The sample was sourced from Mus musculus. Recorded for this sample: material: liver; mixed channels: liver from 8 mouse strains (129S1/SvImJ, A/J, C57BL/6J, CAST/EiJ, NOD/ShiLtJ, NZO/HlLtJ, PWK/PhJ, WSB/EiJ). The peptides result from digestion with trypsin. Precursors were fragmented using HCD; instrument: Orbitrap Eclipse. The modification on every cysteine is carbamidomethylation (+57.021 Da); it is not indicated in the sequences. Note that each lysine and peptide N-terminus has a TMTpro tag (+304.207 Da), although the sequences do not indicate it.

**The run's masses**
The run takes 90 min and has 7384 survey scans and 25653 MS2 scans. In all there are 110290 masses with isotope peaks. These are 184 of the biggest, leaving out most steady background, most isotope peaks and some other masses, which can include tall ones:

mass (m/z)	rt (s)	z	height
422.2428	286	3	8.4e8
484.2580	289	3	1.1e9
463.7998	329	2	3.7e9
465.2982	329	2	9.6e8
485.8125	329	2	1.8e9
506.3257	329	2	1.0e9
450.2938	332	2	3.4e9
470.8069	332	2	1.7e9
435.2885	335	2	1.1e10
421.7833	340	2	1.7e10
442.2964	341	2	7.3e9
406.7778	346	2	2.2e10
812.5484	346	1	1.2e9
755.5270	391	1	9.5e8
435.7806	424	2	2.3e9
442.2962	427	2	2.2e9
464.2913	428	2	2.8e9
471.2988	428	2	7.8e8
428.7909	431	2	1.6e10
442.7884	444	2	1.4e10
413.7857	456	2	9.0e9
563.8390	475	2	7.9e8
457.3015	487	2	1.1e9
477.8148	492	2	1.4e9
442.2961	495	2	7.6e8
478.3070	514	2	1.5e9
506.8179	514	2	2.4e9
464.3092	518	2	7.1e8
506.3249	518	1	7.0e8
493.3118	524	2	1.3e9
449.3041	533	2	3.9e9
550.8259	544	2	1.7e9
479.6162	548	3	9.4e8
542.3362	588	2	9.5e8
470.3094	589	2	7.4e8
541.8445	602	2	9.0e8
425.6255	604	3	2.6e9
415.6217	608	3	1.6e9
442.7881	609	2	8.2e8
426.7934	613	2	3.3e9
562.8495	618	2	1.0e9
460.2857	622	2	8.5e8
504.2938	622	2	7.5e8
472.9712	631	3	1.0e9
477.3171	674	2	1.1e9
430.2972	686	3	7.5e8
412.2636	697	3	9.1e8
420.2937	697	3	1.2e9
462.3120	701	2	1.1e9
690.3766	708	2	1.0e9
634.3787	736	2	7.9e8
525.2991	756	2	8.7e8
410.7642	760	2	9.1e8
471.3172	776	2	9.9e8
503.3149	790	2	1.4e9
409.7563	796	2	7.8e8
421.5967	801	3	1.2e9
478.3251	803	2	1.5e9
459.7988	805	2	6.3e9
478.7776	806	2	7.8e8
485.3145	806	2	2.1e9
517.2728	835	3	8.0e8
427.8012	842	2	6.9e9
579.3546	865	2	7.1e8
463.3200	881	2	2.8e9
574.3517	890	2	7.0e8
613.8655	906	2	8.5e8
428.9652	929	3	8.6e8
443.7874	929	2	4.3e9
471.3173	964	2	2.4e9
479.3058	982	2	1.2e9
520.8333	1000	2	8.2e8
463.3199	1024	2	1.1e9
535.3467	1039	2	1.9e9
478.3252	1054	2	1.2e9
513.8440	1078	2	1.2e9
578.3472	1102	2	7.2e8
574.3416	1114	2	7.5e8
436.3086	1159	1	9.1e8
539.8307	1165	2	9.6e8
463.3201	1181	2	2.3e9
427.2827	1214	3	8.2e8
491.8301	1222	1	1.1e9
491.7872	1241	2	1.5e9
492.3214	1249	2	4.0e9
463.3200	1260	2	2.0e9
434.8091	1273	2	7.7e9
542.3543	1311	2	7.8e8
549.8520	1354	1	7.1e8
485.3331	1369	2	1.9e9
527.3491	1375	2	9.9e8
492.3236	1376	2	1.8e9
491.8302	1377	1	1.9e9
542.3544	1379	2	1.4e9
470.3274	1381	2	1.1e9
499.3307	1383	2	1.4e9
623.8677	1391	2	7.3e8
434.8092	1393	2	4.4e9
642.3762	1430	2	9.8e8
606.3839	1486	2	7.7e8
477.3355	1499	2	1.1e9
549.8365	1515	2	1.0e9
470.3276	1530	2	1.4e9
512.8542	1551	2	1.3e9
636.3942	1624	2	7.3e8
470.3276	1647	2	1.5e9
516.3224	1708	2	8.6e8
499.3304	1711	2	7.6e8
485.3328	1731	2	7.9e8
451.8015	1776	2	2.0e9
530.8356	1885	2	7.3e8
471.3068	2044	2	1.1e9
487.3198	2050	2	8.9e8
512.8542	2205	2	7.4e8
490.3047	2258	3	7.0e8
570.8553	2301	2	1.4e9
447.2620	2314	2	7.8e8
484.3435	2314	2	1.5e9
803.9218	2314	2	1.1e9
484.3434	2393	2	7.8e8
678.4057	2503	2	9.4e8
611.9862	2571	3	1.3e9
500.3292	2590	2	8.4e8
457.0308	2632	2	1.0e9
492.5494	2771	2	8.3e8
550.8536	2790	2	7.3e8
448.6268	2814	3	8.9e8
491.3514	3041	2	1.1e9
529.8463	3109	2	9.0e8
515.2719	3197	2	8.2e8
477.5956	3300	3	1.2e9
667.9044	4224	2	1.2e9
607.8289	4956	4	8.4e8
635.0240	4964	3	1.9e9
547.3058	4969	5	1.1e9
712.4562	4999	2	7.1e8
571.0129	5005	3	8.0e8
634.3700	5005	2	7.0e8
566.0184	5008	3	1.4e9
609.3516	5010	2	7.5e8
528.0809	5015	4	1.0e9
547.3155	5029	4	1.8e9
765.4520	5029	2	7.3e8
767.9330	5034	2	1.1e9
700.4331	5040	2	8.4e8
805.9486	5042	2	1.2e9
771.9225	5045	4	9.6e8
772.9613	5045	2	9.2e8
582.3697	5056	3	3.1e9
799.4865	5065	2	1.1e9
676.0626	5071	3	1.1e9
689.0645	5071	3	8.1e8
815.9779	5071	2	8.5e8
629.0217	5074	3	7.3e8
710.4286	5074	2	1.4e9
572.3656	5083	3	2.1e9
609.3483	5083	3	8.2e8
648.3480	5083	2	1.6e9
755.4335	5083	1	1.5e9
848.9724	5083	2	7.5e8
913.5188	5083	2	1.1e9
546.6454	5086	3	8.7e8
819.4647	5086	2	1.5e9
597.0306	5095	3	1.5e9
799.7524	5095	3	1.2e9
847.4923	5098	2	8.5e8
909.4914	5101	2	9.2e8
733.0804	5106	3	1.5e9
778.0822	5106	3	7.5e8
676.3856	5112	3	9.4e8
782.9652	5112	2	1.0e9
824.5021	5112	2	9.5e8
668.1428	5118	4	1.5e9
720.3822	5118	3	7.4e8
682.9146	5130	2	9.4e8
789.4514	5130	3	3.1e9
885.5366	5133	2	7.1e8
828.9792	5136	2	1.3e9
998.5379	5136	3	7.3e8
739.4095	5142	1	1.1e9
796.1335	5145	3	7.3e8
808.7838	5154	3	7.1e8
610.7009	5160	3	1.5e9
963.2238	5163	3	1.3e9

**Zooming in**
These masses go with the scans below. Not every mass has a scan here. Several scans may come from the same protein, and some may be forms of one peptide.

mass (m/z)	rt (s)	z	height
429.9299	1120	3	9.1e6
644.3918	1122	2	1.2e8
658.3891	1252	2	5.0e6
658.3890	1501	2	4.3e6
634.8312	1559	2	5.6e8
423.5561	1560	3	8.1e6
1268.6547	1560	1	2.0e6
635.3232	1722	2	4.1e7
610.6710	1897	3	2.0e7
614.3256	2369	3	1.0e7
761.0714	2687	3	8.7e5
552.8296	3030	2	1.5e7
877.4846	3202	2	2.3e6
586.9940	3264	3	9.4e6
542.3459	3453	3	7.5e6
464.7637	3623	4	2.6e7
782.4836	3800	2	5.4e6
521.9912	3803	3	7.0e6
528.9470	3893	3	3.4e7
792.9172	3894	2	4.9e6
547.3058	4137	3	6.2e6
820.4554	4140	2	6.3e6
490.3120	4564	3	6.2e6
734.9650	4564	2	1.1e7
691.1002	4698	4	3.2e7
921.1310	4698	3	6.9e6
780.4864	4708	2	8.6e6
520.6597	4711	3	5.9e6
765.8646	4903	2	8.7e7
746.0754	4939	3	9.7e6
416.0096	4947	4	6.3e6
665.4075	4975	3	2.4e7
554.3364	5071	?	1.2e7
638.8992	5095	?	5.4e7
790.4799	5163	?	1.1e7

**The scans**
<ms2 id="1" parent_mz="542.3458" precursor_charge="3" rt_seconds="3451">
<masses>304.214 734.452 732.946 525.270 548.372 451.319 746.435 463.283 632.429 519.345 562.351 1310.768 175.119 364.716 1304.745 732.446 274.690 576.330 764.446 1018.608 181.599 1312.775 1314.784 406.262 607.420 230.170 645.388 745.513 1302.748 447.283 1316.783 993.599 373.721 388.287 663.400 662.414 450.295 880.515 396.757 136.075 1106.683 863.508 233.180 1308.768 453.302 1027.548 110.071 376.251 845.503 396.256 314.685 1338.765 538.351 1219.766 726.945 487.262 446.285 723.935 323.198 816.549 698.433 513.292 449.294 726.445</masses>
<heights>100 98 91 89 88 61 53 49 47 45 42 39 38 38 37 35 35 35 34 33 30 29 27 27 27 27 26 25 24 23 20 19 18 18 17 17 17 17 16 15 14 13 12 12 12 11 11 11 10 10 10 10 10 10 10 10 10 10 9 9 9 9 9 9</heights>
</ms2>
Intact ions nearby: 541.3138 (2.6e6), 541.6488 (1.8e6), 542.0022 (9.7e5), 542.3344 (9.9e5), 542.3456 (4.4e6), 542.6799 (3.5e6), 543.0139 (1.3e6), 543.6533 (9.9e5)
Fragment matches:
- 175.119: y1 +R
- 607.420: y2 +K
- 304.214: y2^2
- 880.515: y5 +ASD
- 993.599: y6 +L
- 1106.683: y7 +I
- 1219.766: y8 +I
- 406.262: b1 +T
- 519.345: b2 +I
- 632.429: b3 +I
- 745.513: b4 +L
- 816.549: b5 +A
- 1018.608: b7 +SD
Plausible peptides: {"TIILASDKR": "very strong"}
Source protein: Major urinary protein 11 (Mup11, P04938) (or a close relative)

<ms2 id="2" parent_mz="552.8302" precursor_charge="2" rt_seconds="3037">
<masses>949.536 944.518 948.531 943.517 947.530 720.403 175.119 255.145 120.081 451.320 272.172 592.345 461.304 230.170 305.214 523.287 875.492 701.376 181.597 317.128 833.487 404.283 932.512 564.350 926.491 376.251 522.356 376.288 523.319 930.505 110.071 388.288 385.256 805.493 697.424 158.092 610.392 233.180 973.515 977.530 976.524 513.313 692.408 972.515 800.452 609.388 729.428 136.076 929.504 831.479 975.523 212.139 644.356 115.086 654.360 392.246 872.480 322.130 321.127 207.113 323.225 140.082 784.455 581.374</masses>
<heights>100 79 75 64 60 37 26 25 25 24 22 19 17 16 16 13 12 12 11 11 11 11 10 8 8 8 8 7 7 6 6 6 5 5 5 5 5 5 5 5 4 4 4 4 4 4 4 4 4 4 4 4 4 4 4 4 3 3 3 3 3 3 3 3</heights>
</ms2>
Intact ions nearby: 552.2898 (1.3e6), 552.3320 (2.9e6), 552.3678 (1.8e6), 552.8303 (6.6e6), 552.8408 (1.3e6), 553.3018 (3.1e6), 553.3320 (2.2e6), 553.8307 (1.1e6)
Fragment matches:
- 175.119: y1 +R
- 272.172: y2 +P
- 385.256: y3 +I
- 513.313: y4 +Q
- 644.356: y5 +M
- 701.376: y6 +G
- 404.283: b1 +V
- 461.304: b2 +G
- 592.345: b3 +M
- 720.403: b4 +Q
- 833.487: b5 +I
- 158.092: y1-NH3
- 255.145: y2-NH3
- 376.288: a1
- 564.350: a3
- 692.408: a4
- 805.493: a5
- 317.128: internal GMQ
- 305.214: tag ion
Plausible peptides: {"VGMQIPR": "very strong"}
Source protein: NADH-ubiquinone oxidoreductase 75 kDa subunit, mitochondrial (Ndufs1, Q91VD9)

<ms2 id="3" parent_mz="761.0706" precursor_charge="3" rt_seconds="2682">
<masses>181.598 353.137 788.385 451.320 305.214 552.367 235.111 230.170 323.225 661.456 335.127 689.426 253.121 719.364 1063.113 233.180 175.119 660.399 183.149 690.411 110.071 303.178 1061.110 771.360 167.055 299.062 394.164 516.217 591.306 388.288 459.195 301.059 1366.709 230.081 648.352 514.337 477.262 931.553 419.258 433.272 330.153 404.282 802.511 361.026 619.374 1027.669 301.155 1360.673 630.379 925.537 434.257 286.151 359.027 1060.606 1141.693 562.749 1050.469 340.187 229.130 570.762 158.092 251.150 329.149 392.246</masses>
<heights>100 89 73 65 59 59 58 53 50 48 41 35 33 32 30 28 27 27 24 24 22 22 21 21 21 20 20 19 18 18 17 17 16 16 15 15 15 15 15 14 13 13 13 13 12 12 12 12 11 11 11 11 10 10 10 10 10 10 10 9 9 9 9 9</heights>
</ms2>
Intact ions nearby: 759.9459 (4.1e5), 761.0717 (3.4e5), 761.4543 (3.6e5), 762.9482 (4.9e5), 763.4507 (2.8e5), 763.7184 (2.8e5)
Fragment matches: no ion series assigned
Plausible peptides: no peptide assigned

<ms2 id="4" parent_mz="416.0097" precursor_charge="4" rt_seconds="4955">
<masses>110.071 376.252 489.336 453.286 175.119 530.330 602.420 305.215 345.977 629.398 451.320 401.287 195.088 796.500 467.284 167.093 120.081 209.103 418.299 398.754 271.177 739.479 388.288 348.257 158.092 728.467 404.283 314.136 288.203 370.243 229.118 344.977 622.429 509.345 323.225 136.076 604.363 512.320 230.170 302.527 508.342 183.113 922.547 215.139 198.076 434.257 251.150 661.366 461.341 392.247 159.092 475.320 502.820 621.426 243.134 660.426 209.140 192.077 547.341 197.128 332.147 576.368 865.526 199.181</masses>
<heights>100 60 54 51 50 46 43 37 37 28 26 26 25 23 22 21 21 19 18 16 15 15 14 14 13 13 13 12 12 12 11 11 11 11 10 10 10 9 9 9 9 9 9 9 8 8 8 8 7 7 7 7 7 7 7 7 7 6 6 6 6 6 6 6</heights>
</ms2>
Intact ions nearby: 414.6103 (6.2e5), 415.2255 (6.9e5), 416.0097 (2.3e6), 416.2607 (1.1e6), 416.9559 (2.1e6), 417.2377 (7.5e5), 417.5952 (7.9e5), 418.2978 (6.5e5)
Fragment matches:
- 175.119: y1 +R
- 288.203: y2 +L
- 401.287: y3 +L
- 530.330: y4 +E
- 629.398: y5 +V
- 728.467: y6 +V
- 865.526: y7 +H
- 922.547: y8 +G
- 376.252: b1 +A
- 489.336: b2 +L
- 602.420: b3 +L
- 739.479: b4 +H
- 370.243: b4^2
- 796.500: b5 +G
- 398.754: b5^2
- 467.284: b6^2 +H
- 158.092: y1-NH3
- 271.177: y2-NH3
- 512.320: y4-H2O
- 348.257: a1
- 461.341: a2
- 167.093: internal HG-CO
- 195.088: internal HG
- 215.139: internal EL-CO
- 229.118: internal VE
- 243.134: internal EL
- 251.150: internal LH
- 332.147: internal HGH
- 110.071: Imm-H
- 305.215: tag ion
Plausible peptides: {"ALLHGHVVELLR": "very strong"}
Source protein: Glycerol-3-phosphate acyltransferase 1, mitochondrial (Gpam, Q61586)

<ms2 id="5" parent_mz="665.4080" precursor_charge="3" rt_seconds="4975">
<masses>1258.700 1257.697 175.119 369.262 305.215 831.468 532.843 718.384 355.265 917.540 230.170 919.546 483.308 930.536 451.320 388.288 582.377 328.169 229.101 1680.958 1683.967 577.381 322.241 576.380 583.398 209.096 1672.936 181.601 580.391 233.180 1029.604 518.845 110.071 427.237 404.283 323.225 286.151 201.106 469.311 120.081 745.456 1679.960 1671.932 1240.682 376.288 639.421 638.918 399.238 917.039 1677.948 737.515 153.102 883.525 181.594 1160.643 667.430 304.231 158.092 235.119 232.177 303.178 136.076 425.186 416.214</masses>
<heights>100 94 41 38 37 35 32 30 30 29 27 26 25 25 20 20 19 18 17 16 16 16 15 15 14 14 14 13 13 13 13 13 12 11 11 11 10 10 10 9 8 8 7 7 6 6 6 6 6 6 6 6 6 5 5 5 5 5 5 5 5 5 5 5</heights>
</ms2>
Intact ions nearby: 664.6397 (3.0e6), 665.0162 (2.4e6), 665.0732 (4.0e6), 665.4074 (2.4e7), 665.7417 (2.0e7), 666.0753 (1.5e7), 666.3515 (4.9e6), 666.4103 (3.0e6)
Fragment matches:
- 175.119: y1 +R
- 303.178: y2 +Q
- 718.384: y7
- 831.468: y8 +L
- 930.536: y9 +V
- 1029.604: y10 +V
- 1160.643: y11 +M
- 1257.697: y12 +P
- 737.515: b1 +K
- 369.262: b1^2
- 483.308: b3^2 +PM
- 532.843: b4^2 +V
- 582.377: b5^2 +V
- 638.918: b6^2 +L
- 667.430: b7^2 +G
- 158.092: y1-NH3
- 286.151: y2-NH3
- 399.238: y3-NH3
- 1240.682: y12-NH3
- 745.456: b9-H2O^2
- 328.169: internal PMV
- 427.237: internal PMVV
- 305.215: tag ion
- 639.421: b6^2+i
- 1258.700: y12+i
Plausible peptides: {"KPMVVLGSSALQR": "very strong"}
Source protein: NADH-ubiquinone oxidoreductase 75 kDa subunit, mitochondrial (Ndufs1, Q91VD9)

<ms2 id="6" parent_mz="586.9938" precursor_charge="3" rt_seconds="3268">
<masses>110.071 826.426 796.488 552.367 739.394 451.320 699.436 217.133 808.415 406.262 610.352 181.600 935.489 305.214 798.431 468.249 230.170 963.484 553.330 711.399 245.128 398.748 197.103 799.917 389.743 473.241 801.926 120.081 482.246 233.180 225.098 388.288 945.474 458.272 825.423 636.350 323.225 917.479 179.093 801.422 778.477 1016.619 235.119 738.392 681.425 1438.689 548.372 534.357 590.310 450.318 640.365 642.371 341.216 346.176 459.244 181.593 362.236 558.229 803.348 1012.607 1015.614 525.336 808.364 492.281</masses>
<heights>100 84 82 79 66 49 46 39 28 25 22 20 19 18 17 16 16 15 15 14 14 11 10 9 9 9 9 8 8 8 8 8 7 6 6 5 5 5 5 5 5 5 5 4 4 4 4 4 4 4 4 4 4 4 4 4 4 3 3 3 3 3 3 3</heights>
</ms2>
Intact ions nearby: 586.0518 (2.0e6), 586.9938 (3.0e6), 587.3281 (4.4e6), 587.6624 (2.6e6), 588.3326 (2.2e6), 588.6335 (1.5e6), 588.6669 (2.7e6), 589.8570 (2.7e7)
Fragment matches:
- 451.320: y1 +K
- 552.367: y2 +T
- 699.436: y3 +F
- 796.488: y4 +P
- 398.748: y4^2
- 406.262: b1 +T
- 553.330: b2 +F
- 610.352: b3 +G
- 739.394: b4 +E
- 826.426: b5 +S
- 963.484: b6 +H
- 482.246: b6^2
- 534.357: y2-H2O
- 681.425: y3-H2O
- 341.216: y3-H2O^2
- 778.477: y4-H2O
- 389.743: y4-H2O^2
- 458.272: y5-H2O^2
- 808.415: b5-H2O
- 945.474: b6-H2O
- 473.241: b6-H2O^2
- 525.336: a2
- 711.399: a4
- 798.431: a5
- 935.489: a6
- 197.103: internal SH-CO
- 217.133: internal PF-CO
- 225.098: internal SH
- 235.119: internal HP
- 245.128: internal PF
- 346.176: internal PFT
- 110.071: Imm-H
- 120.081: Imm-F
- 305.214: tag ion
Plausible peptides: {"TFGESHPFTK": "very strong"}
Source protein: Leukotriene A-4 hydrolase (Lta4h, P24527)

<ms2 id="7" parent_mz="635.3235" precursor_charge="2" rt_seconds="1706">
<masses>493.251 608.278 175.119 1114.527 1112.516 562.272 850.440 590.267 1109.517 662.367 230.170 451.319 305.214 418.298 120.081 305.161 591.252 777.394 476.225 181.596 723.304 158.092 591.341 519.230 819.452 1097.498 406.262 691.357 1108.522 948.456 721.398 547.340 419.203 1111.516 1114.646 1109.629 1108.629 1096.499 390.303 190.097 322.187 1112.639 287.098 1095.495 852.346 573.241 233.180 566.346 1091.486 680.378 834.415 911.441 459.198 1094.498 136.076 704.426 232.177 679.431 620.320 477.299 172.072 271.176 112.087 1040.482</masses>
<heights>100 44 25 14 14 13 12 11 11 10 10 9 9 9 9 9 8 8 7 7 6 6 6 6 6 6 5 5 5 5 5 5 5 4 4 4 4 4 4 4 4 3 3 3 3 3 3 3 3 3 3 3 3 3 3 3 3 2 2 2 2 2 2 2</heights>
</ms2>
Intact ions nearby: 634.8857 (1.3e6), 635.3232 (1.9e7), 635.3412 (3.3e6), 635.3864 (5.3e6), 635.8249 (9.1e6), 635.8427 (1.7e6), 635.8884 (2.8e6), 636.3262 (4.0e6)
Fragment matches:
- 175.119: y1 +R
- 322.187: y2 +F
- 493.251: y4 +GN
- 608.278: y5 +N[Deamidated]
- 723.304: y6 +D
- 852.346: y7 +E
- 418.298: b1 +I
- 547.340: b2 +E
- 662.367: b3 +D
- 777.394: b4 +N[Deamidated]
- 834.415: b5 +G
- 948.456: b6 +N
- 158.092: y1-NH3
- 305.161: y2-NH3
- 419.203: y3-NH3
- 476.225: y4-NH3
- 591.252: y5-NH3
- 390.303: a1
- 172.072: internal GN
- 287.098: internal N[Deamidated]GN
- 112.087: Imm-R-NH3
- 120.081: Imm-F
- 305.214: tag ion
Plausible peptides: {"IEDN[Deamidated]GNFR": "very strong"}
Source protein: Major urinary protein 11 (Mup11, P04938) (or a close relative)

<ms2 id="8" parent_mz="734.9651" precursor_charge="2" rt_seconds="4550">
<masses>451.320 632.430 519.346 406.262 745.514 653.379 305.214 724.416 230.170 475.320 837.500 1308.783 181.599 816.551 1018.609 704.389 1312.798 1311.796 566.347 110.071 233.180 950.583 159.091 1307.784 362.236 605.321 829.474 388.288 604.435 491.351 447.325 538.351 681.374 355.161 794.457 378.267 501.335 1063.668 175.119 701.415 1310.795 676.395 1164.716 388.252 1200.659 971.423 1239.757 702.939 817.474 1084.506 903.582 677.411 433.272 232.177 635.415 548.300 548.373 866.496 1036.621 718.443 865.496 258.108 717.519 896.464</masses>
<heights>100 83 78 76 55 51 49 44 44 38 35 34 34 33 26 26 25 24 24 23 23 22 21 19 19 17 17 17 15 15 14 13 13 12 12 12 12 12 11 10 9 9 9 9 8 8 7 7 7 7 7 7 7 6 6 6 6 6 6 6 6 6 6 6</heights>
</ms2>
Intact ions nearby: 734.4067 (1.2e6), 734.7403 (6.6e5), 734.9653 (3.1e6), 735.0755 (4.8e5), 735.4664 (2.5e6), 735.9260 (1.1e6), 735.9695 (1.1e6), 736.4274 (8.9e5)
Compared with scan 1, this peptide measures about 156.10 Da lighter. Shared peaks include that scan's b1, b2, b3, b4, b5 and b7. Moved by the same mass: scan 1's y2 to 451.320 (y1 here), y5 to 724.416 (y4 here), y6 to 837.500 (y5 here), y7 to 950.583 (y6 here), y8 to 1063.668 (y7 here).
Fragment matches:
- 451.320: y1 +K
- 566.347: y2 +D
- 653.379: y3 +S
- 724.416: y4 +A
- 837.500: y5 +L
- 950.583: y6 +I
- 1063.668: y7 +I
- 406.262: b1 +T
- 519.346: b2 +I
- 632.430: b3 +I
- 745.514: b4 +L
- 816.551: b5 +A
- 903.582: b6 +S
- 1018.609: b7 +D
- 501.335: b2-H2O
- 378.267: a1
- 491.351: a2
- 604.435: a3
- 717.519: a4
- 305.214: tag ion
Plausible peptides: {"TIILASDK": "very strong"}
Source protein: Major urinary protein 11 (Mup11, P04938) (or a close relative)

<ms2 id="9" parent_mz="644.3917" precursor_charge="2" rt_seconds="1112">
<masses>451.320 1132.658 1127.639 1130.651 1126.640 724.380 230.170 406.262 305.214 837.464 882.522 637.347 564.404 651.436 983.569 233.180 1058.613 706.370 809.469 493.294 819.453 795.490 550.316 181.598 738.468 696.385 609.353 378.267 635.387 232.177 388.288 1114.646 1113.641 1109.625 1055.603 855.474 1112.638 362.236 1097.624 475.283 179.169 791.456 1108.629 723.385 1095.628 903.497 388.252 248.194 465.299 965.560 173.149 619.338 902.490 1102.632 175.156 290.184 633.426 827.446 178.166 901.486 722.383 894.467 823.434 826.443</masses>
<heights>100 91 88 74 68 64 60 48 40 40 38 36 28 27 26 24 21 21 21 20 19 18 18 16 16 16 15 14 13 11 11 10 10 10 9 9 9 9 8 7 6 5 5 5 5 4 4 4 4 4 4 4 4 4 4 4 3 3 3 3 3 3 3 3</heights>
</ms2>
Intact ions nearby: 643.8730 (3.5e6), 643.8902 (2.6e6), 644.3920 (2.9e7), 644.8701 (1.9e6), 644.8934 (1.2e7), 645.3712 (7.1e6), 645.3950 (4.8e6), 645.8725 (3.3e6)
Fragment matches:
- 451.320: y1 +K
- 564.404: y2 +I
- 651.436: y3 +S
- 738.468: y4 +S
- 795.490: y5 +G
- 882.522: y6 +S
- 406.262: b1 +T
- 493.294: b2 +S
- 550.316: b3 +G
- 637.347: b4 +S
- 724.380: b5 +S
- 837.464: b6 +I
- 633.426: y3-H2O
- 475.283: b2-H2O
- 619.338: b4-H2O
- 706.370: b5-H2O
- 819.453: b6-H2O
- 378.267: a1
- 465.299: a2
- 609.353: a4
- 696.385: a5
- 809.469: a6
- 635.387: precursor-H2O^2
- 305.214: tag ion
Plausible peptides: {"TSGSSIK": "very strong"}
Source protein: ATP synthase F(1) complex subunit epsilon, mitochondrial (Atp5f1e, P56382)

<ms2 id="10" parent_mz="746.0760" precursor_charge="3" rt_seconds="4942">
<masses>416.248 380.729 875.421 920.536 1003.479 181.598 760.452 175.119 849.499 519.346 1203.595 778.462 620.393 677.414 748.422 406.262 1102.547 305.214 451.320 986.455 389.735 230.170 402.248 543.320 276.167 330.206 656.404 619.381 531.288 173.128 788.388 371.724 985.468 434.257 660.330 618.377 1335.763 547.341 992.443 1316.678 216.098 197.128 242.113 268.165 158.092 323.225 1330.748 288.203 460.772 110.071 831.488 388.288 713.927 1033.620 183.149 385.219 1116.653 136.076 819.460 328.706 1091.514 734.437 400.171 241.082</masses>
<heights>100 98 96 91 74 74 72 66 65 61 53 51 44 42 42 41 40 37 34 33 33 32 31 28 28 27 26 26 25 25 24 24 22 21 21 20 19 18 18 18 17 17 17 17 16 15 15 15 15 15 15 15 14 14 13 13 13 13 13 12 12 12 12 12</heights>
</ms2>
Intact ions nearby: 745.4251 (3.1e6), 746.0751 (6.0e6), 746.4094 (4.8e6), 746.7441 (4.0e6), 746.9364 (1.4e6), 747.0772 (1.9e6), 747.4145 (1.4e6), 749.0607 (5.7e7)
Fragment matches:
- 175.119: y1 +R
- 288.203: y2 +L
- 402.248: y3 +N
- 531.288: y4 +E
- 660.330: y5 +E
- 788.388: y6 +Q
- 875.421: y7 +S
- 1003.479: y8 +Q
- 1102.547: y9 +V
- 1203.595: y10 +T
- 1316.678: y11 +L
- 406.262: b1 +T
- 519.346: b2 +L
- 620.393: b3 +T
- 677.414: b4 +G
- 778.462: b5 +T
- 849.499: b6 +A
- 920.536: b7 +A
- 1033.620: b8 +L
- 158.092: y1-NH3
- 385.219: y3-NH3
- 985.468: y8-H2O
- 986.455: y8-NH3
- 760.452: b5-H2O
- 831.488: b6-H2O
- 1116.653: b9-H2O
- 216.098: internal QS
- 305.214: tag ion
Plausible peptides: {"TLTGTAALTVQSQEENLR": "very strong"}
Source protein: Leukotriene A-4 hydrolase (Lta4h, P24527)

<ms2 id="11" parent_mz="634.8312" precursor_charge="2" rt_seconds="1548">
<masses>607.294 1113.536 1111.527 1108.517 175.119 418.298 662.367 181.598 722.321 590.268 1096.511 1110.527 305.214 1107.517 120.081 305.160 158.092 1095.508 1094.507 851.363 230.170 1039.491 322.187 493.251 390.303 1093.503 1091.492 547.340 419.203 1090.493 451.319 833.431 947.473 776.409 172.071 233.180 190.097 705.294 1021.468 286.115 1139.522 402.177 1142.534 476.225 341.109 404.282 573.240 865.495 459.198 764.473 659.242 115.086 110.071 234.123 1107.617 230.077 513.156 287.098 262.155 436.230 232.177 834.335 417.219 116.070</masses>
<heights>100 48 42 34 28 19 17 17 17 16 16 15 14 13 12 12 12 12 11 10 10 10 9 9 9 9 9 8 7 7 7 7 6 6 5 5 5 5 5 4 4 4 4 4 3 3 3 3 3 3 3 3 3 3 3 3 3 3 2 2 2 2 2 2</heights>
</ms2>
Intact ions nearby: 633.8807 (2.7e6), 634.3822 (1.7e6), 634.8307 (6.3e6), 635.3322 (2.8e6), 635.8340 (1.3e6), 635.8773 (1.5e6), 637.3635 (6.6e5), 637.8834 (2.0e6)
Relative to scan 7, the neutral mass is about 0.98 Da lighter. Shared peaks include that scan's b1, b2, b3, y1, y2 and y4. Moved by the same mass: that scan's b4 to 776.409, b5 to 833.431, b6 to 947.473, y5 to 607.294, y6 to 722.321.
Fragment matches:
- 175.119: y1 +R
- 322.187: y2 +F
- 436.230: y3 +N
- 493.251: y4 +G
- 607.294: y5 +N
- 722.321: y6 +D
- 851.363: y7 +E
- 418.298: b1 +I
- 547.340: b2 +E
- 662.367: b3 +D
- 776.409: b4 +N
- 833.431: b5 +G
- 947.473: b6 +N
- 158.092: y1-NH3
- 305.160: y2-NH3
- 419.203: y3-NH3
- 476.225: y4-NH3
- 590.268: y5-NH3
- 705.294: y6-NH3
- 834.335: y7-NH3
- 390.303: a1
- 172.071: internal NG
- 230.077: internal DN
- 286.115: internal NGN
- 287.098: internal DNG
- 120.081: Imm-F
- 305.214: tag ion
Plausible peptides: {"IEDNGNFR": "very strong"}
Source protein: Major urinary protein 11 (Mup11, P04938) (or a close relative)

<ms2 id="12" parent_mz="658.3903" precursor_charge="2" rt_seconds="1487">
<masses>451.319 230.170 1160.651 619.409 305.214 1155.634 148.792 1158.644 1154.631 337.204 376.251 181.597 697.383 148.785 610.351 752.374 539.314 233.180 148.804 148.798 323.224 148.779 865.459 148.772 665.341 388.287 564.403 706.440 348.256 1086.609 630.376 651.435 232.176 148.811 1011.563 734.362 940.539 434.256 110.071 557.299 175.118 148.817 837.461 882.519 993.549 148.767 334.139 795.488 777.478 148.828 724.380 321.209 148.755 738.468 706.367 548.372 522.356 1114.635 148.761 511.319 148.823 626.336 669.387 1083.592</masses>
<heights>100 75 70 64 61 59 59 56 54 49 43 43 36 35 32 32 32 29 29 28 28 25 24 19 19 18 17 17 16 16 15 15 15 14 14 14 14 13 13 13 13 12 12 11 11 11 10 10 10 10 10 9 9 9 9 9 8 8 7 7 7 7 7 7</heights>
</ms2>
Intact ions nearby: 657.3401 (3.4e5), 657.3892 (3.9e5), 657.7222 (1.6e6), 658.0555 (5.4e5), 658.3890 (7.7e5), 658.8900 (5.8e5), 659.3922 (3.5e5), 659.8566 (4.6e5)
Against scan 9, the neutral mass is about 28.00 Da heavier. Shared peaks include that scan's y1, y2, y3, y4, y5 and y6. Shifted by that mass: scan 9's b1 to 434.256, b4 to 665.341, b5 to 752.374, b6 to 865.459.
Fragment matches:
- 451.319: y1 +K
- 564.403: y2 +I
- 651.435: y3 +S
- 738.468: y4 +S
- 795.488: y5 +G
- 882.519: y6 +S
- 434.256: b1 +T[Formyl]
- 665.341: b4 +SGS
- 752.374: b5 +S
- 865.459: b6 +I
- 777.478: y5-H2O
- 734.362: b5-H2O
- 724.380: a5
- 837.461: a6
- 305.214: tag ion
Plausible peptides: {"T[Formyl]SGSSIK": "strong"}
Source protein: ATP synthase F(1) complex subunit epsilon, mitochondrial (Atp5f1e, P56382)

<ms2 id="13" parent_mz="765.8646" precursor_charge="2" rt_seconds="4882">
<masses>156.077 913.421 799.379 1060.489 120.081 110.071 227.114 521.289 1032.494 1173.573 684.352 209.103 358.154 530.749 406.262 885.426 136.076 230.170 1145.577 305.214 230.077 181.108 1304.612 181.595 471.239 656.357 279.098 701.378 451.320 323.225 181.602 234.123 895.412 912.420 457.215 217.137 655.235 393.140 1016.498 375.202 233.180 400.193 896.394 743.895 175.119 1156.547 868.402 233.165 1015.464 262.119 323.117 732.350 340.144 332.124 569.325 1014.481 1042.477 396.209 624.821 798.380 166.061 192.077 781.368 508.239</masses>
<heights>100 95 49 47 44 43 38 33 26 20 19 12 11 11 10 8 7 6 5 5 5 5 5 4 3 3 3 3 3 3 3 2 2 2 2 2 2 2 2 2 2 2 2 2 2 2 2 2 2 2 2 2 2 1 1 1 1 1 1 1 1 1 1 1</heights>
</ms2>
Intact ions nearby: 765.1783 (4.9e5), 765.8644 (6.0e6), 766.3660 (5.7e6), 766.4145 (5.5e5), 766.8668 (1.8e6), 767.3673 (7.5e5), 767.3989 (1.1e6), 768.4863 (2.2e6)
Fragment matches:
- 156.077: y1 +H
- 227.114: y2 +A
- 358.154: y3 +M
- 471.239: y4 +L
- 732.350: y6 +NF
- 406.262: b1 +T
- 521.289: b2 +D
- 684.352: b3 +Y
- 799.379: b4 +D
- 913.421: b5 +N
- 1060.489: b6 +F
- 1173.573: b7 +L
- 1304.612: b8 +M
- 209.103: y2-H2O
- 340.144: y3-H2O
- 781.368: b4-H2O
- 895.412: b5-H2O
- 896.394: b5-NH3
- 1042.477: b6-H2O
- 1156.547: b7-NH3
- 656.357: a3
- 885.426: a5
- 1032.494: a6
- 1145.577: a7
- 230.077: internal DN
- 234.123: internal NF-CO
- 262.119: internal NF
- 279.098: internal DY
- 375.202: internal NFL
- 393.140: internal YDN
- 110.071: Imm-H
- 120.081: Imm-F
- 136.076: Imm-Y
- 305.214: tag ion
Plausible peptides: {"TDYDNFLMAH": "very strong"}
Source protein: Major urinary protein 11 (Mup11, P04938) (or a close relative)

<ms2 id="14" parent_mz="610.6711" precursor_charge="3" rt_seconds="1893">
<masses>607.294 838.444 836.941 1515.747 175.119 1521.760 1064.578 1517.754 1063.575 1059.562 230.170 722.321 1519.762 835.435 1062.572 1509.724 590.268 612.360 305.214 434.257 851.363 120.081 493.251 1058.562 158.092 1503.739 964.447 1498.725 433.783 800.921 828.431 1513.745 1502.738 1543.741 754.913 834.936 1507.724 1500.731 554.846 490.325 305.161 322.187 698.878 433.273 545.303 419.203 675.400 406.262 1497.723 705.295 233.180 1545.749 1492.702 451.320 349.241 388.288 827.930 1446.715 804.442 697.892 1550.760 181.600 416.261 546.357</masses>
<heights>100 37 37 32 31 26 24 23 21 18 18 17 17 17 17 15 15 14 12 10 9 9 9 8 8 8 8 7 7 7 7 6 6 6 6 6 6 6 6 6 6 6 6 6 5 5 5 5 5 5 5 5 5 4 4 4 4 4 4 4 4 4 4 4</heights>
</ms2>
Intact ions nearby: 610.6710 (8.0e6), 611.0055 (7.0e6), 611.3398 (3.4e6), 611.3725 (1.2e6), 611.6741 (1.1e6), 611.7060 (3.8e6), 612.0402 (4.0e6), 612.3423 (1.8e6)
Compared with scan 11, the neutral mass is about 561.34 Da heavier. Shared peaks include that scan's y1, y2, y4, y5, y6 and y7.
Fragment matches:
- 175.119: y1 +R
- 322.187: y2 +F
- 493.251: y4 +GN
- 607.294: y5 +N
- 722.321: y6 +D
- 851.363: y7 +E
- 964.447: y8 +I
- 698.878: y9^2 +K
- 434.257: b1 +E
- 433.783: b2^2 +K
- 490.325: b3^2 +I
- 554.846: b4^2 +E
- 612.360: b5^2 +D
- 697.892: b7^2 +NG
- 754.913: b8^2 +N
- 158.092: y1-NH3
- 305.161: y2-NH3
- 419.203: y3-NH3
- 590.268: y5-NH3
- 705.295: y6-NH3
- 406.262: a1
- 120.081: Imm-F
- 305.214: tag ion
Plausible peptides: {"EKIEDNGNFR": "very strong"}
Source protein: Major urinary protein 11 (Mup11, P04938) (or a close relative)

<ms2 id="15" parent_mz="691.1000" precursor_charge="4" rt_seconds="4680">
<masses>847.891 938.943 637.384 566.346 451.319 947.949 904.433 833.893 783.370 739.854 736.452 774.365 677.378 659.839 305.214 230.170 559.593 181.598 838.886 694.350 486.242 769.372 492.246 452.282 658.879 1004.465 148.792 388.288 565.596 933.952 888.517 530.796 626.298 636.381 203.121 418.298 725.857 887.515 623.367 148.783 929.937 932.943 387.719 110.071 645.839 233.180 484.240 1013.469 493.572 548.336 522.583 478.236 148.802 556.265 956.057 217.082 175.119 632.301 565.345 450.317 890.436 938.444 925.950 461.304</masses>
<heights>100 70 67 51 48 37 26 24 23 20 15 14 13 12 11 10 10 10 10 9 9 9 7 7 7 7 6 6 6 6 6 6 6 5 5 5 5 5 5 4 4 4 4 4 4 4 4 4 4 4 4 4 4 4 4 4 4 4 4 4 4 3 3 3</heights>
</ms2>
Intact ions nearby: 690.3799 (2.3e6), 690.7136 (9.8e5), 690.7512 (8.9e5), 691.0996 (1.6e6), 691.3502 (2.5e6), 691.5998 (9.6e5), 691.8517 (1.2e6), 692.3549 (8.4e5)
Fragment matches:
- 451.319: y1 +K
- 566.346: y2 +D
- 637.384: y3 +A
- 736.452: y4 +V
- 452.282: b1 +F
- 530.796: b6^2
- 659.839: b8^2 +EE
- 739.854: b9^2 +C
- 493.572: b9^3
- 783.370: b10^2 +S
- 522.583: b10^3
- 847.891: b11^2 +E
- 565.596: b11^3
- 904.433: b12^2 +L
- 947.949: b13^2 +S
- 632.301: b13^3
- 1013.469: b14^2 +M
- 548.336: y2-H2O
- 774.365: b10-H2O^2
- 838.886: b11-H2O^2
- 938.943: b13-H2O^2
- 1004.465: b14-H2O^2
- 217.082: internal SE
- 110.071: Imm-H
- 305.214: tag ion
Plausible peptides: {"FHTVRDEECSELSMVADK": "very strong"}
Source protein: Major urinary protein 11 (Mup11, P04938) (or a close relative)

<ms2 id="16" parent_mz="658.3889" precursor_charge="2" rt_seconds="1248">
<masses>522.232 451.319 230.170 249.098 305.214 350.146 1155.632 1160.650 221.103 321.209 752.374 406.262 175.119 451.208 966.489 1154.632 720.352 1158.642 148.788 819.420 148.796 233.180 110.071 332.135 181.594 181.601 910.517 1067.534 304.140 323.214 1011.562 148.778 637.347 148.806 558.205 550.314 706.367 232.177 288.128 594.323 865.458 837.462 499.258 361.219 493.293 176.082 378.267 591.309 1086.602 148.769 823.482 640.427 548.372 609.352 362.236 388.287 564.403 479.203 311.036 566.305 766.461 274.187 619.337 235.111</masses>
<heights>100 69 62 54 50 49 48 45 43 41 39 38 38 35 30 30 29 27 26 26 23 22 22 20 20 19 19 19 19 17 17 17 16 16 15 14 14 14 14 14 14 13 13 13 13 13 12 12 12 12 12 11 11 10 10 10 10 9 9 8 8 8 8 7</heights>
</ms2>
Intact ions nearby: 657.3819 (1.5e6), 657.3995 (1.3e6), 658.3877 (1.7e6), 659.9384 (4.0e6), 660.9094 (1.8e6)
Same precursor as scan 12, but 4 min earlier. A modification may sit on another residue here, which would move the fragments between the two sites. The peaks in common include that scan's b5, b6, y1 and y2.
Fragment matches:
- 451.319: y1 +K
- 564.403: y2 +I
- 766.461: y4 +SS[Formyl]
- 823.482: y5 +G
- 910.517: y6 +S
- 406.262: b1 +T
- 493.293: b2 +S
- 550.314: b3 +G
- 637.347: b4 +S
- 752.374: b5 +S[Formyl]
- 865.458: b6 +I
- 619.337: b4-H2O
- 378.267: a1
- 609.352: a4
- 837.462: a6
- 305.214: tag ion
Plausible peptides: {"TSGSS[Formyl]IK": "strong"}
Source protein: ATP synthase F(1) complex subunit epsilon, mitochondrial (Atp5f1e, P56382)

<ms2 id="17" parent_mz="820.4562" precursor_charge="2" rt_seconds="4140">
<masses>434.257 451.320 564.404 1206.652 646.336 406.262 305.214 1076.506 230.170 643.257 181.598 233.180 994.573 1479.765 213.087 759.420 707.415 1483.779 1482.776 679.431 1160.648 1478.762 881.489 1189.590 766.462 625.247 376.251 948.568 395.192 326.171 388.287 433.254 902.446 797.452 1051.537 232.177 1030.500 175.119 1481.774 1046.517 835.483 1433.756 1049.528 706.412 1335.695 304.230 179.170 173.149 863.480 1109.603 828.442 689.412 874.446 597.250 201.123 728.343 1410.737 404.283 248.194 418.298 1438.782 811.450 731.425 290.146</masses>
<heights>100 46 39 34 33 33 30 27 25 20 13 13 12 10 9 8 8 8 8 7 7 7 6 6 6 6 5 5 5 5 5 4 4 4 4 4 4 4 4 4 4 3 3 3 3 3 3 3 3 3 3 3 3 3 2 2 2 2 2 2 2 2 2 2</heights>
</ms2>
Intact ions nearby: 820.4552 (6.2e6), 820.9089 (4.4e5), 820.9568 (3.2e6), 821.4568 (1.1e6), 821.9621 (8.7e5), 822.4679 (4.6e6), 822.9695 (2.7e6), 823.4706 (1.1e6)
Fragment matches:
- 451.320: y1 +K
- 564.404: y2 +I
- 679.431: y3 +D
- 766.462: y4 +S
- 881.489: y5 +S[Formyl]
- 994.573: y6 +L
- 1109.603: y7 +D
- 1206.652: y8 +P
- 434.257: b1 +E
- 646.336: b3 +PD
- 759.420: b4 +L
- 874.446: b5 +S[Formyl]
- 1076.506: b7 +SD
- 1189.590: b8 +I
- 863.480: y5-H2O
- 406.262: a1
- 731.425: a4
- 811.450: precursor-H2O^2
- 213.087: internal PD
- 326.171: internal PDL
- 643.257: internal PDLS[Formyl]SD
- 305.214: tag ion
Plausible peptides: {"EPDLS[Formyl]SDIK": "strong"}
Source protein: Major urinary protein 11 (Mup11, P04938) (or a close relative)

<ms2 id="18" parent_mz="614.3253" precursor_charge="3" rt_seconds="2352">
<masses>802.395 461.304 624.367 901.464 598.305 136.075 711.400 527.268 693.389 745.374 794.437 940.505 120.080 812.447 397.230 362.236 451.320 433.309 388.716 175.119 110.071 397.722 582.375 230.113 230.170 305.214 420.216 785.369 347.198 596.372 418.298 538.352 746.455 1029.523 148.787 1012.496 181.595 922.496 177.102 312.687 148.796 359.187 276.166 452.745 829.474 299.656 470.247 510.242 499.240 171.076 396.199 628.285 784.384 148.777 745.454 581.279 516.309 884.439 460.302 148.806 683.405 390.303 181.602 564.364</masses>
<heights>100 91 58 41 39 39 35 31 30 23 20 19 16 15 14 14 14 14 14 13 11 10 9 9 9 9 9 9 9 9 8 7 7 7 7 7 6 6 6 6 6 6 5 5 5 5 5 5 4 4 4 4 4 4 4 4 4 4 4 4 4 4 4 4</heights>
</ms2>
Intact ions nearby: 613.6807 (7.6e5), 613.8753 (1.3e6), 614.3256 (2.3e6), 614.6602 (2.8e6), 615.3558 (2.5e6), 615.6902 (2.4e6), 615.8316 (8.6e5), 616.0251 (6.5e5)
Fragment matches:
- 175.119: y1 +R
- 276.166: y2 +T
- 470.247: y4 +GH
- 527.268: y5 +G
- 598.305: y6 +A
- 299.656: y6^2
- 745.374: y7 +F
- 802.395: y8 +G
- 901.464: y9 +V
- 1029.523: y10 +Q
- 362.236: b1 +G
- 461.304: b2 +V
- 624.367: b3 +Y
- 711.400: b4 +S
- 812.447: b5 +T
- 940.505: b6 +Q
- 396.199: y3-NH3
- 510.242: y5-NH3
- 581.279: y6-NH3
- 784.384: y8-H2O
- 785.369: y8-NH3
- 884.439: y9-NH3
- 1012.496: y10-NH3
- 693.389: b4-H2O
- 794.437: b5-H2O
- 922.496: b6-H2O
- 433.309: a2
- 596.372: a3
- 683.405: a4
- 230.113: internal TQ
- 110.071: Imm-H
- 120.080: Imm-F
- 136.075: Imm-Y
- 305.214: tag ion
Plausible peptides: {"GVYSTQVGFAGGHTR": "very strong"}
Source protein: Mitochondrial peptide methionine sulfoxide reductase (Msra, Q9D6Y7)

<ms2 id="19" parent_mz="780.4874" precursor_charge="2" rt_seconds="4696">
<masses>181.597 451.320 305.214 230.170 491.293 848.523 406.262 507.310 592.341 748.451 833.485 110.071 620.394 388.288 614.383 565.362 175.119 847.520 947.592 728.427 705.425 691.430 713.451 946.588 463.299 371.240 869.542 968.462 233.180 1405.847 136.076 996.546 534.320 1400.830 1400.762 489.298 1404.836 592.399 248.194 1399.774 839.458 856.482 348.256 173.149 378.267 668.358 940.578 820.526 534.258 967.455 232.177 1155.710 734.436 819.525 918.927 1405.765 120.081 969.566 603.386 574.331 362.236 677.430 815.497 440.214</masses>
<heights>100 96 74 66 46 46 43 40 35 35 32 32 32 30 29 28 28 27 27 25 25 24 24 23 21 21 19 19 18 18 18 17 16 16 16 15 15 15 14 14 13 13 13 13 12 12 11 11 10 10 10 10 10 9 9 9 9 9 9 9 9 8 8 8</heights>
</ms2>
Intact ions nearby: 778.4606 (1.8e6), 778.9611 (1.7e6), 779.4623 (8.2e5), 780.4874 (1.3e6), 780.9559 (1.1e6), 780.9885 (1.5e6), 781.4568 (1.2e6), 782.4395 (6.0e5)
Fragment matches:
- 451.320: y1 +K
- 614.383: y2 +Y
- 713.451: y3 +V
- 869.542: y5 +GV
- 940.578: y6 +A
- 406.262: b1 +T
- 507.310: b2 +T
- 620.394: b3 +I
- 691.430: b4 +A
- 748.451: b5 +G
- 847.520: b6 +V
- 946.588: b7 +V
- 489.298: b2-H2O
- 378.267: a1
- 592.399: a3
- 819.525: a6
- 136.076: Imm-Y
- 305.214: tag ion
- 947.592: b7+i
Plausible peptides: {"TTIAGVVYK": "very strong"}
Source protein: Proteasome subunit beta type-7 (Psmb7, P70195)

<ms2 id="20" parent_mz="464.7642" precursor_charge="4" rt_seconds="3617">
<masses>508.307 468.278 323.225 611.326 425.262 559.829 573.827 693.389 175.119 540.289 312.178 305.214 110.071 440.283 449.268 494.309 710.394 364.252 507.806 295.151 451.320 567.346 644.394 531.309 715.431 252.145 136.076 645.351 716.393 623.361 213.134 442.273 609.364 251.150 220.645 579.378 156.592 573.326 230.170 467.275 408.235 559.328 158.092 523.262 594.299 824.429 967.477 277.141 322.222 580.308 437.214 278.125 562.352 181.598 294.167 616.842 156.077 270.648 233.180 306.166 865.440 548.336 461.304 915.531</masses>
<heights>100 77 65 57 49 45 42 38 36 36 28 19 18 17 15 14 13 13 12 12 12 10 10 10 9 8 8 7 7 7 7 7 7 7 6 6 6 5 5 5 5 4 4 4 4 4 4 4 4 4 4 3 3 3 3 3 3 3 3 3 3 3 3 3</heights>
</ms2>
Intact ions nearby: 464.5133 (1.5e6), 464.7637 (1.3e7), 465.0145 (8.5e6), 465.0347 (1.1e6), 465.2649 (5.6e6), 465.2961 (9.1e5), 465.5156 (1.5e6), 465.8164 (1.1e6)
Fragment matches:
- 175.119: y1 +R
- 312.178: y2 +H
- 156.592: y2^2
- 425.262: y3 +L
- 213.134: y3^2
- 611.326: y5 +EG
- 306.166: y5^2
- 158.092: y1-NH3
- 294.167: y2-H2O
- 295.151: y2-NH3
- 408.235: y3-NH3
- 594.299: y5-NH3
- 437.214: internal EGLH
- 110.071: Imm-H
- 305.214: tag ion
Plausible peptides: {"MM[Oxidation]KDLEGLHR isolated at M+2": "weak", "M[Oxidation]MKDLEGLHR isolated at M+2": "weak", "M[Oxidation]MKDLGELHR isolated at M+2": "very weak"}
Source protein: Stromal interaction molecule 1 (Stim1, P70302)

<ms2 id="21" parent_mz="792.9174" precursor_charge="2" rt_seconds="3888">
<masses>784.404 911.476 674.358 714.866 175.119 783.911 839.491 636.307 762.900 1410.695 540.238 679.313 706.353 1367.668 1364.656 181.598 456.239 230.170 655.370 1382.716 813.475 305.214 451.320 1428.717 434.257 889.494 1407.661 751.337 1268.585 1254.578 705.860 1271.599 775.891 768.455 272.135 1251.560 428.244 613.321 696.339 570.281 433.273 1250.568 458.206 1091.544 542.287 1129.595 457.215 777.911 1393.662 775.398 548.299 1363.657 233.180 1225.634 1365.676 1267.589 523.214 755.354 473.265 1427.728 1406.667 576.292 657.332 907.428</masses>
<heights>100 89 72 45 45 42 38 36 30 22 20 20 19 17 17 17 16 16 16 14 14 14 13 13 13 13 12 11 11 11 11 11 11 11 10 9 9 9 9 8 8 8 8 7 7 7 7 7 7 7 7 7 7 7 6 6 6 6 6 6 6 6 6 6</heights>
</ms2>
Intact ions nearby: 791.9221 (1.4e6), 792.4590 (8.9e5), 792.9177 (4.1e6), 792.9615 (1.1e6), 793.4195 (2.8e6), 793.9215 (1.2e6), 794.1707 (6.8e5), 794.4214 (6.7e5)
Fragment matches:
- 175.119: y1 +R
- 674.358: y6
- 1129.595: y10
- 456.239: b1 +E[Cation:Na]
- 570.281: b2 +N
- 911.476: b5 +IID
- 1225.634: b8 +LSN
- 272.135: y2-NH3
- 457.215: y4-NH3
- 657.332: y6-NH3
- 428.244: a1
- 542.287: a2
- 655.370: a3
- 783.911: precursor-H2O^2
- 784.404: precursor-NH3^2
- 305.214: tag ion
Plausible peptides: {"ENIIDLSNANR, carrying a sodium ion in place of a proton (+21.982 Da) at an undetermined site": "strong"}
Source protein: Major urinary protein 11 (Mup11, P04938) (or a close relative)

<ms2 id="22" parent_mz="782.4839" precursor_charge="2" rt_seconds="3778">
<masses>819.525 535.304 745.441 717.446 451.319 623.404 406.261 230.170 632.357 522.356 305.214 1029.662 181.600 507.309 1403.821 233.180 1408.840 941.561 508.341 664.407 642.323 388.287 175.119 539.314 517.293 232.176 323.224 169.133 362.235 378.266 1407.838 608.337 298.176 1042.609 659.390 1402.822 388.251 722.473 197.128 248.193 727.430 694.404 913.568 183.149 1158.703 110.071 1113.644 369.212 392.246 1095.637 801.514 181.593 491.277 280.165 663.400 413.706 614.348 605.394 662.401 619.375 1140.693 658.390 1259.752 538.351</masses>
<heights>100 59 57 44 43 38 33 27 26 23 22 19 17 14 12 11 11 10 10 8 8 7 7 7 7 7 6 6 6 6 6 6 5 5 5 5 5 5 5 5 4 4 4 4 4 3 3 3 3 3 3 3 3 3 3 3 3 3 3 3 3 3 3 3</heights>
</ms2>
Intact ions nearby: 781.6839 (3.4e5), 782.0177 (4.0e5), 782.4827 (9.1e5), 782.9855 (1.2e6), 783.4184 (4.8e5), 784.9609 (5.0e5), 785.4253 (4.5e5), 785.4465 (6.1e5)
Fragment matches:
- 451.319: y1 +K
- 522.356: y2 +A
- 623.404: y3 +T
- 722.473: y4 +V
- 819.525: y5 +P
- 1029.662: y7 +PI
- 1158.703: y8 +E
- 406.261: b1 +T
- 535.304: b2 +E
- 632.357: b3 +P
- 745.441: b4 +I
- 941.561: b6 +PV
- 1042.609: b7 +T
- 1113.644: b8 +A
- 605.394: y3-H2O
- 801.514: y5-H2O
- 1140.693: y8-H2O
- 517.293: b2-H2O
- 614.348: b3-H2O
- 727.430: b4-H2O
- 1095.637: b8-H2O
- 378.266: a1
- 507.309: a2
- 717.446: a4
- 913.568: a6
- 169.133: internal PV-CO
- 197.128: internal PV
- 280.165: internal PVT-H2O
- 298.176: internal PVT
- 369.212: internal PVTA
- 305.214: tag ion
Plausible peptides: {"TEPIPVTAK": "very strong"}
Source protein: Mitochondrial peptide methionine sulfoxide reductase (Msra, Q9D6Y7)

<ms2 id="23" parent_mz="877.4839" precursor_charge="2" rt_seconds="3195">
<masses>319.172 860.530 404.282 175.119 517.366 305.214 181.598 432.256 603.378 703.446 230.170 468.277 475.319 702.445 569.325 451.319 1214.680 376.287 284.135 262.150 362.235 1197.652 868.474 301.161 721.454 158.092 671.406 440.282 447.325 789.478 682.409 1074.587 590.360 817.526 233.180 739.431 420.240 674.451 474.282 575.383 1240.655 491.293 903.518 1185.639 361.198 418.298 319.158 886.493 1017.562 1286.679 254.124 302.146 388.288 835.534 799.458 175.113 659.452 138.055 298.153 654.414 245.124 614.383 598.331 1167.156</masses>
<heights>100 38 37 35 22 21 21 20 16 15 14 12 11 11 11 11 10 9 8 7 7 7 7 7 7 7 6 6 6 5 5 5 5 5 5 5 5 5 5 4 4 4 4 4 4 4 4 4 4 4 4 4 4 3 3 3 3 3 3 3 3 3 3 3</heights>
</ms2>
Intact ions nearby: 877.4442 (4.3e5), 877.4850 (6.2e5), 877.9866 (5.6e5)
Fragment matches:
- 451.319: y1 +K
- 614.383: y2 +Y
- 671.406: y3 +G
- 799.458: y4 +Q
- 886.493: y5 +S
- 1185.639: y8 +LGE
- 1286.679: y9 +T
- 468.277: b1 +Y
- 569.325: b2 +T
- 682.409: b3 +L
- 739.431: b4 +G
- 868.474: b5 +E
- 440.282: a1
- 654.414: a3
- 305.214: tag ion
Plausible peptides: {"YTLGESQGYK": "strong"}
Source protein: Leukotriene A-4 hydrolase (Lta4h, P24527)

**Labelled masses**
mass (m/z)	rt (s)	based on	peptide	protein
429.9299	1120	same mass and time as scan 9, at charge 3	TSGSSIK	Atp5f1e
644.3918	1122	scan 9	TSGSSIK	Atp5f1e
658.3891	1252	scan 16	TSGSS[Formyl]IK	Atp5f1e
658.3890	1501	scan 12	T[Formyl]SGSSIK	Atp5f1e
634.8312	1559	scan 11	IEDNGNFR	Mup11 (or a close relative)
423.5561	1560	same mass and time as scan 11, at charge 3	IEDNGNFR	Mup11 (or a close relative)
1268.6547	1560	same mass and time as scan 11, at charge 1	IEDNGNFR	Mup11 (or a close relative)
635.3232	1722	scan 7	IEDN[Deamidated]GNFR	Mup11 (or a close relative)
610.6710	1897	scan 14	EKIEDNGNFR	Mup11 (or a close relative)
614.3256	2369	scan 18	GVYSTQVGFAGGHTR	Msra
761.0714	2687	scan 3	unassigned	-
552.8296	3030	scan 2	VGMQIPR	Ndufs1
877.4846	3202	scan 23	YTLGESQGYK	Lta4h
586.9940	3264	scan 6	TFGESHPFTK	Lta4h
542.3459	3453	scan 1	TIILASDKR	Mup11 (or a close relative)
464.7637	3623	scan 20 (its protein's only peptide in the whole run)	MM[Oxidation]KDLEGLHR isolated at M+2 (site uncertain)	Stim1 (rests on one peptide)
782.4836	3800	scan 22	TEPIPVTAK	Msra
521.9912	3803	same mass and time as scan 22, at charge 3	TEPIPVTAK	Msra
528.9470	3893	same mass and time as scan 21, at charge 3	ENIIDLSNANR plus a sodium ion in place of a proton (+21.982 Da), site not determined	Mup11 (or a close relative)
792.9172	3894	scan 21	ENIIDLSNANR + a sodium ion in place of a proton (+21.982 Da) (site open)	Mup11 (or a close relative)
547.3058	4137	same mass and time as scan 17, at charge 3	EPDLS[Formyl]SDIK	Mup11 (or a close relative)
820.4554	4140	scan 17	EPDLS[Formyl]SDIK	Mup11 (or a close relative)
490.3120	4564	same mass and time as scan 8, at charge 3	TIILASDK	Mup11 (or a close relative)
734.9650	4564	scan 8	TIILASDK	Mup11 (or a close relative)
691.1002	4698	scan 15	FHTVRDEECSELSMVADK	Mup11 (or a close relative)
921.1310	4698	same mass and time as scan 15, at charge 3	FHTVRDEECSELSMVADK	Mup11 (or a close relative)
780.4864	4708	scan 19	TTIAGVVYK	Psmb7
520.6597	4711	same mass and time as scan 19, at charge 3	TTIAGVVYK	Psmb7
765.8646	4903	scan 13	TDYDNFLMAH	Mup11 (or a close relative)
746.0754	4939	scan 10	TLTGTAALTVQSQEENLR	Lta4h
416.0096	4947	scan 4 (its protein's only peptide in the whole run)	ALLHGHVVELLR	Gpam (rests on one peptide)
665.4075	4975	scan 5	KPMVVLGSSALQR	Ndufs1
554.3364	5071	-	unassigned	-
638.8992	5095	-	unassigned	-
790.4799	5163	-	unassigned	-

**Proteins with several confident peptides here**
- Scans 1, 7, 8, 11, 13, 14, 15, 17 and 21: 8 peptides of Major urinary protein 11 (Mup11, P04938). These scans cover residues 40-58, 75-92, 114-123, 142-150 and 165-175 of its 181 residues. Each could also come from a close relative.
- Scans 2 and 5: 2 peptides of NADH-ubiquinone oxidoreductase 75 kDa subunit, mitochondrial (Ndufs1, Q91VD9). These scans cover residues 56-62 and 471-483 of its 727 residues.
- Scans 6, 10 and 23: 3 peptides of Leukotriene A-4 hydrolase (Lta4h, P24527). These scans cover residues 34-51, 74-83 and 356-365 of its 611 residues.
- Scans 18 and 22: 2 peptides of Mitochondrial peptide methionine sulfoxide reductase (Msra, Q9D6Y7). These scans cover residues 39-47 and 85-99 of its 233 residues.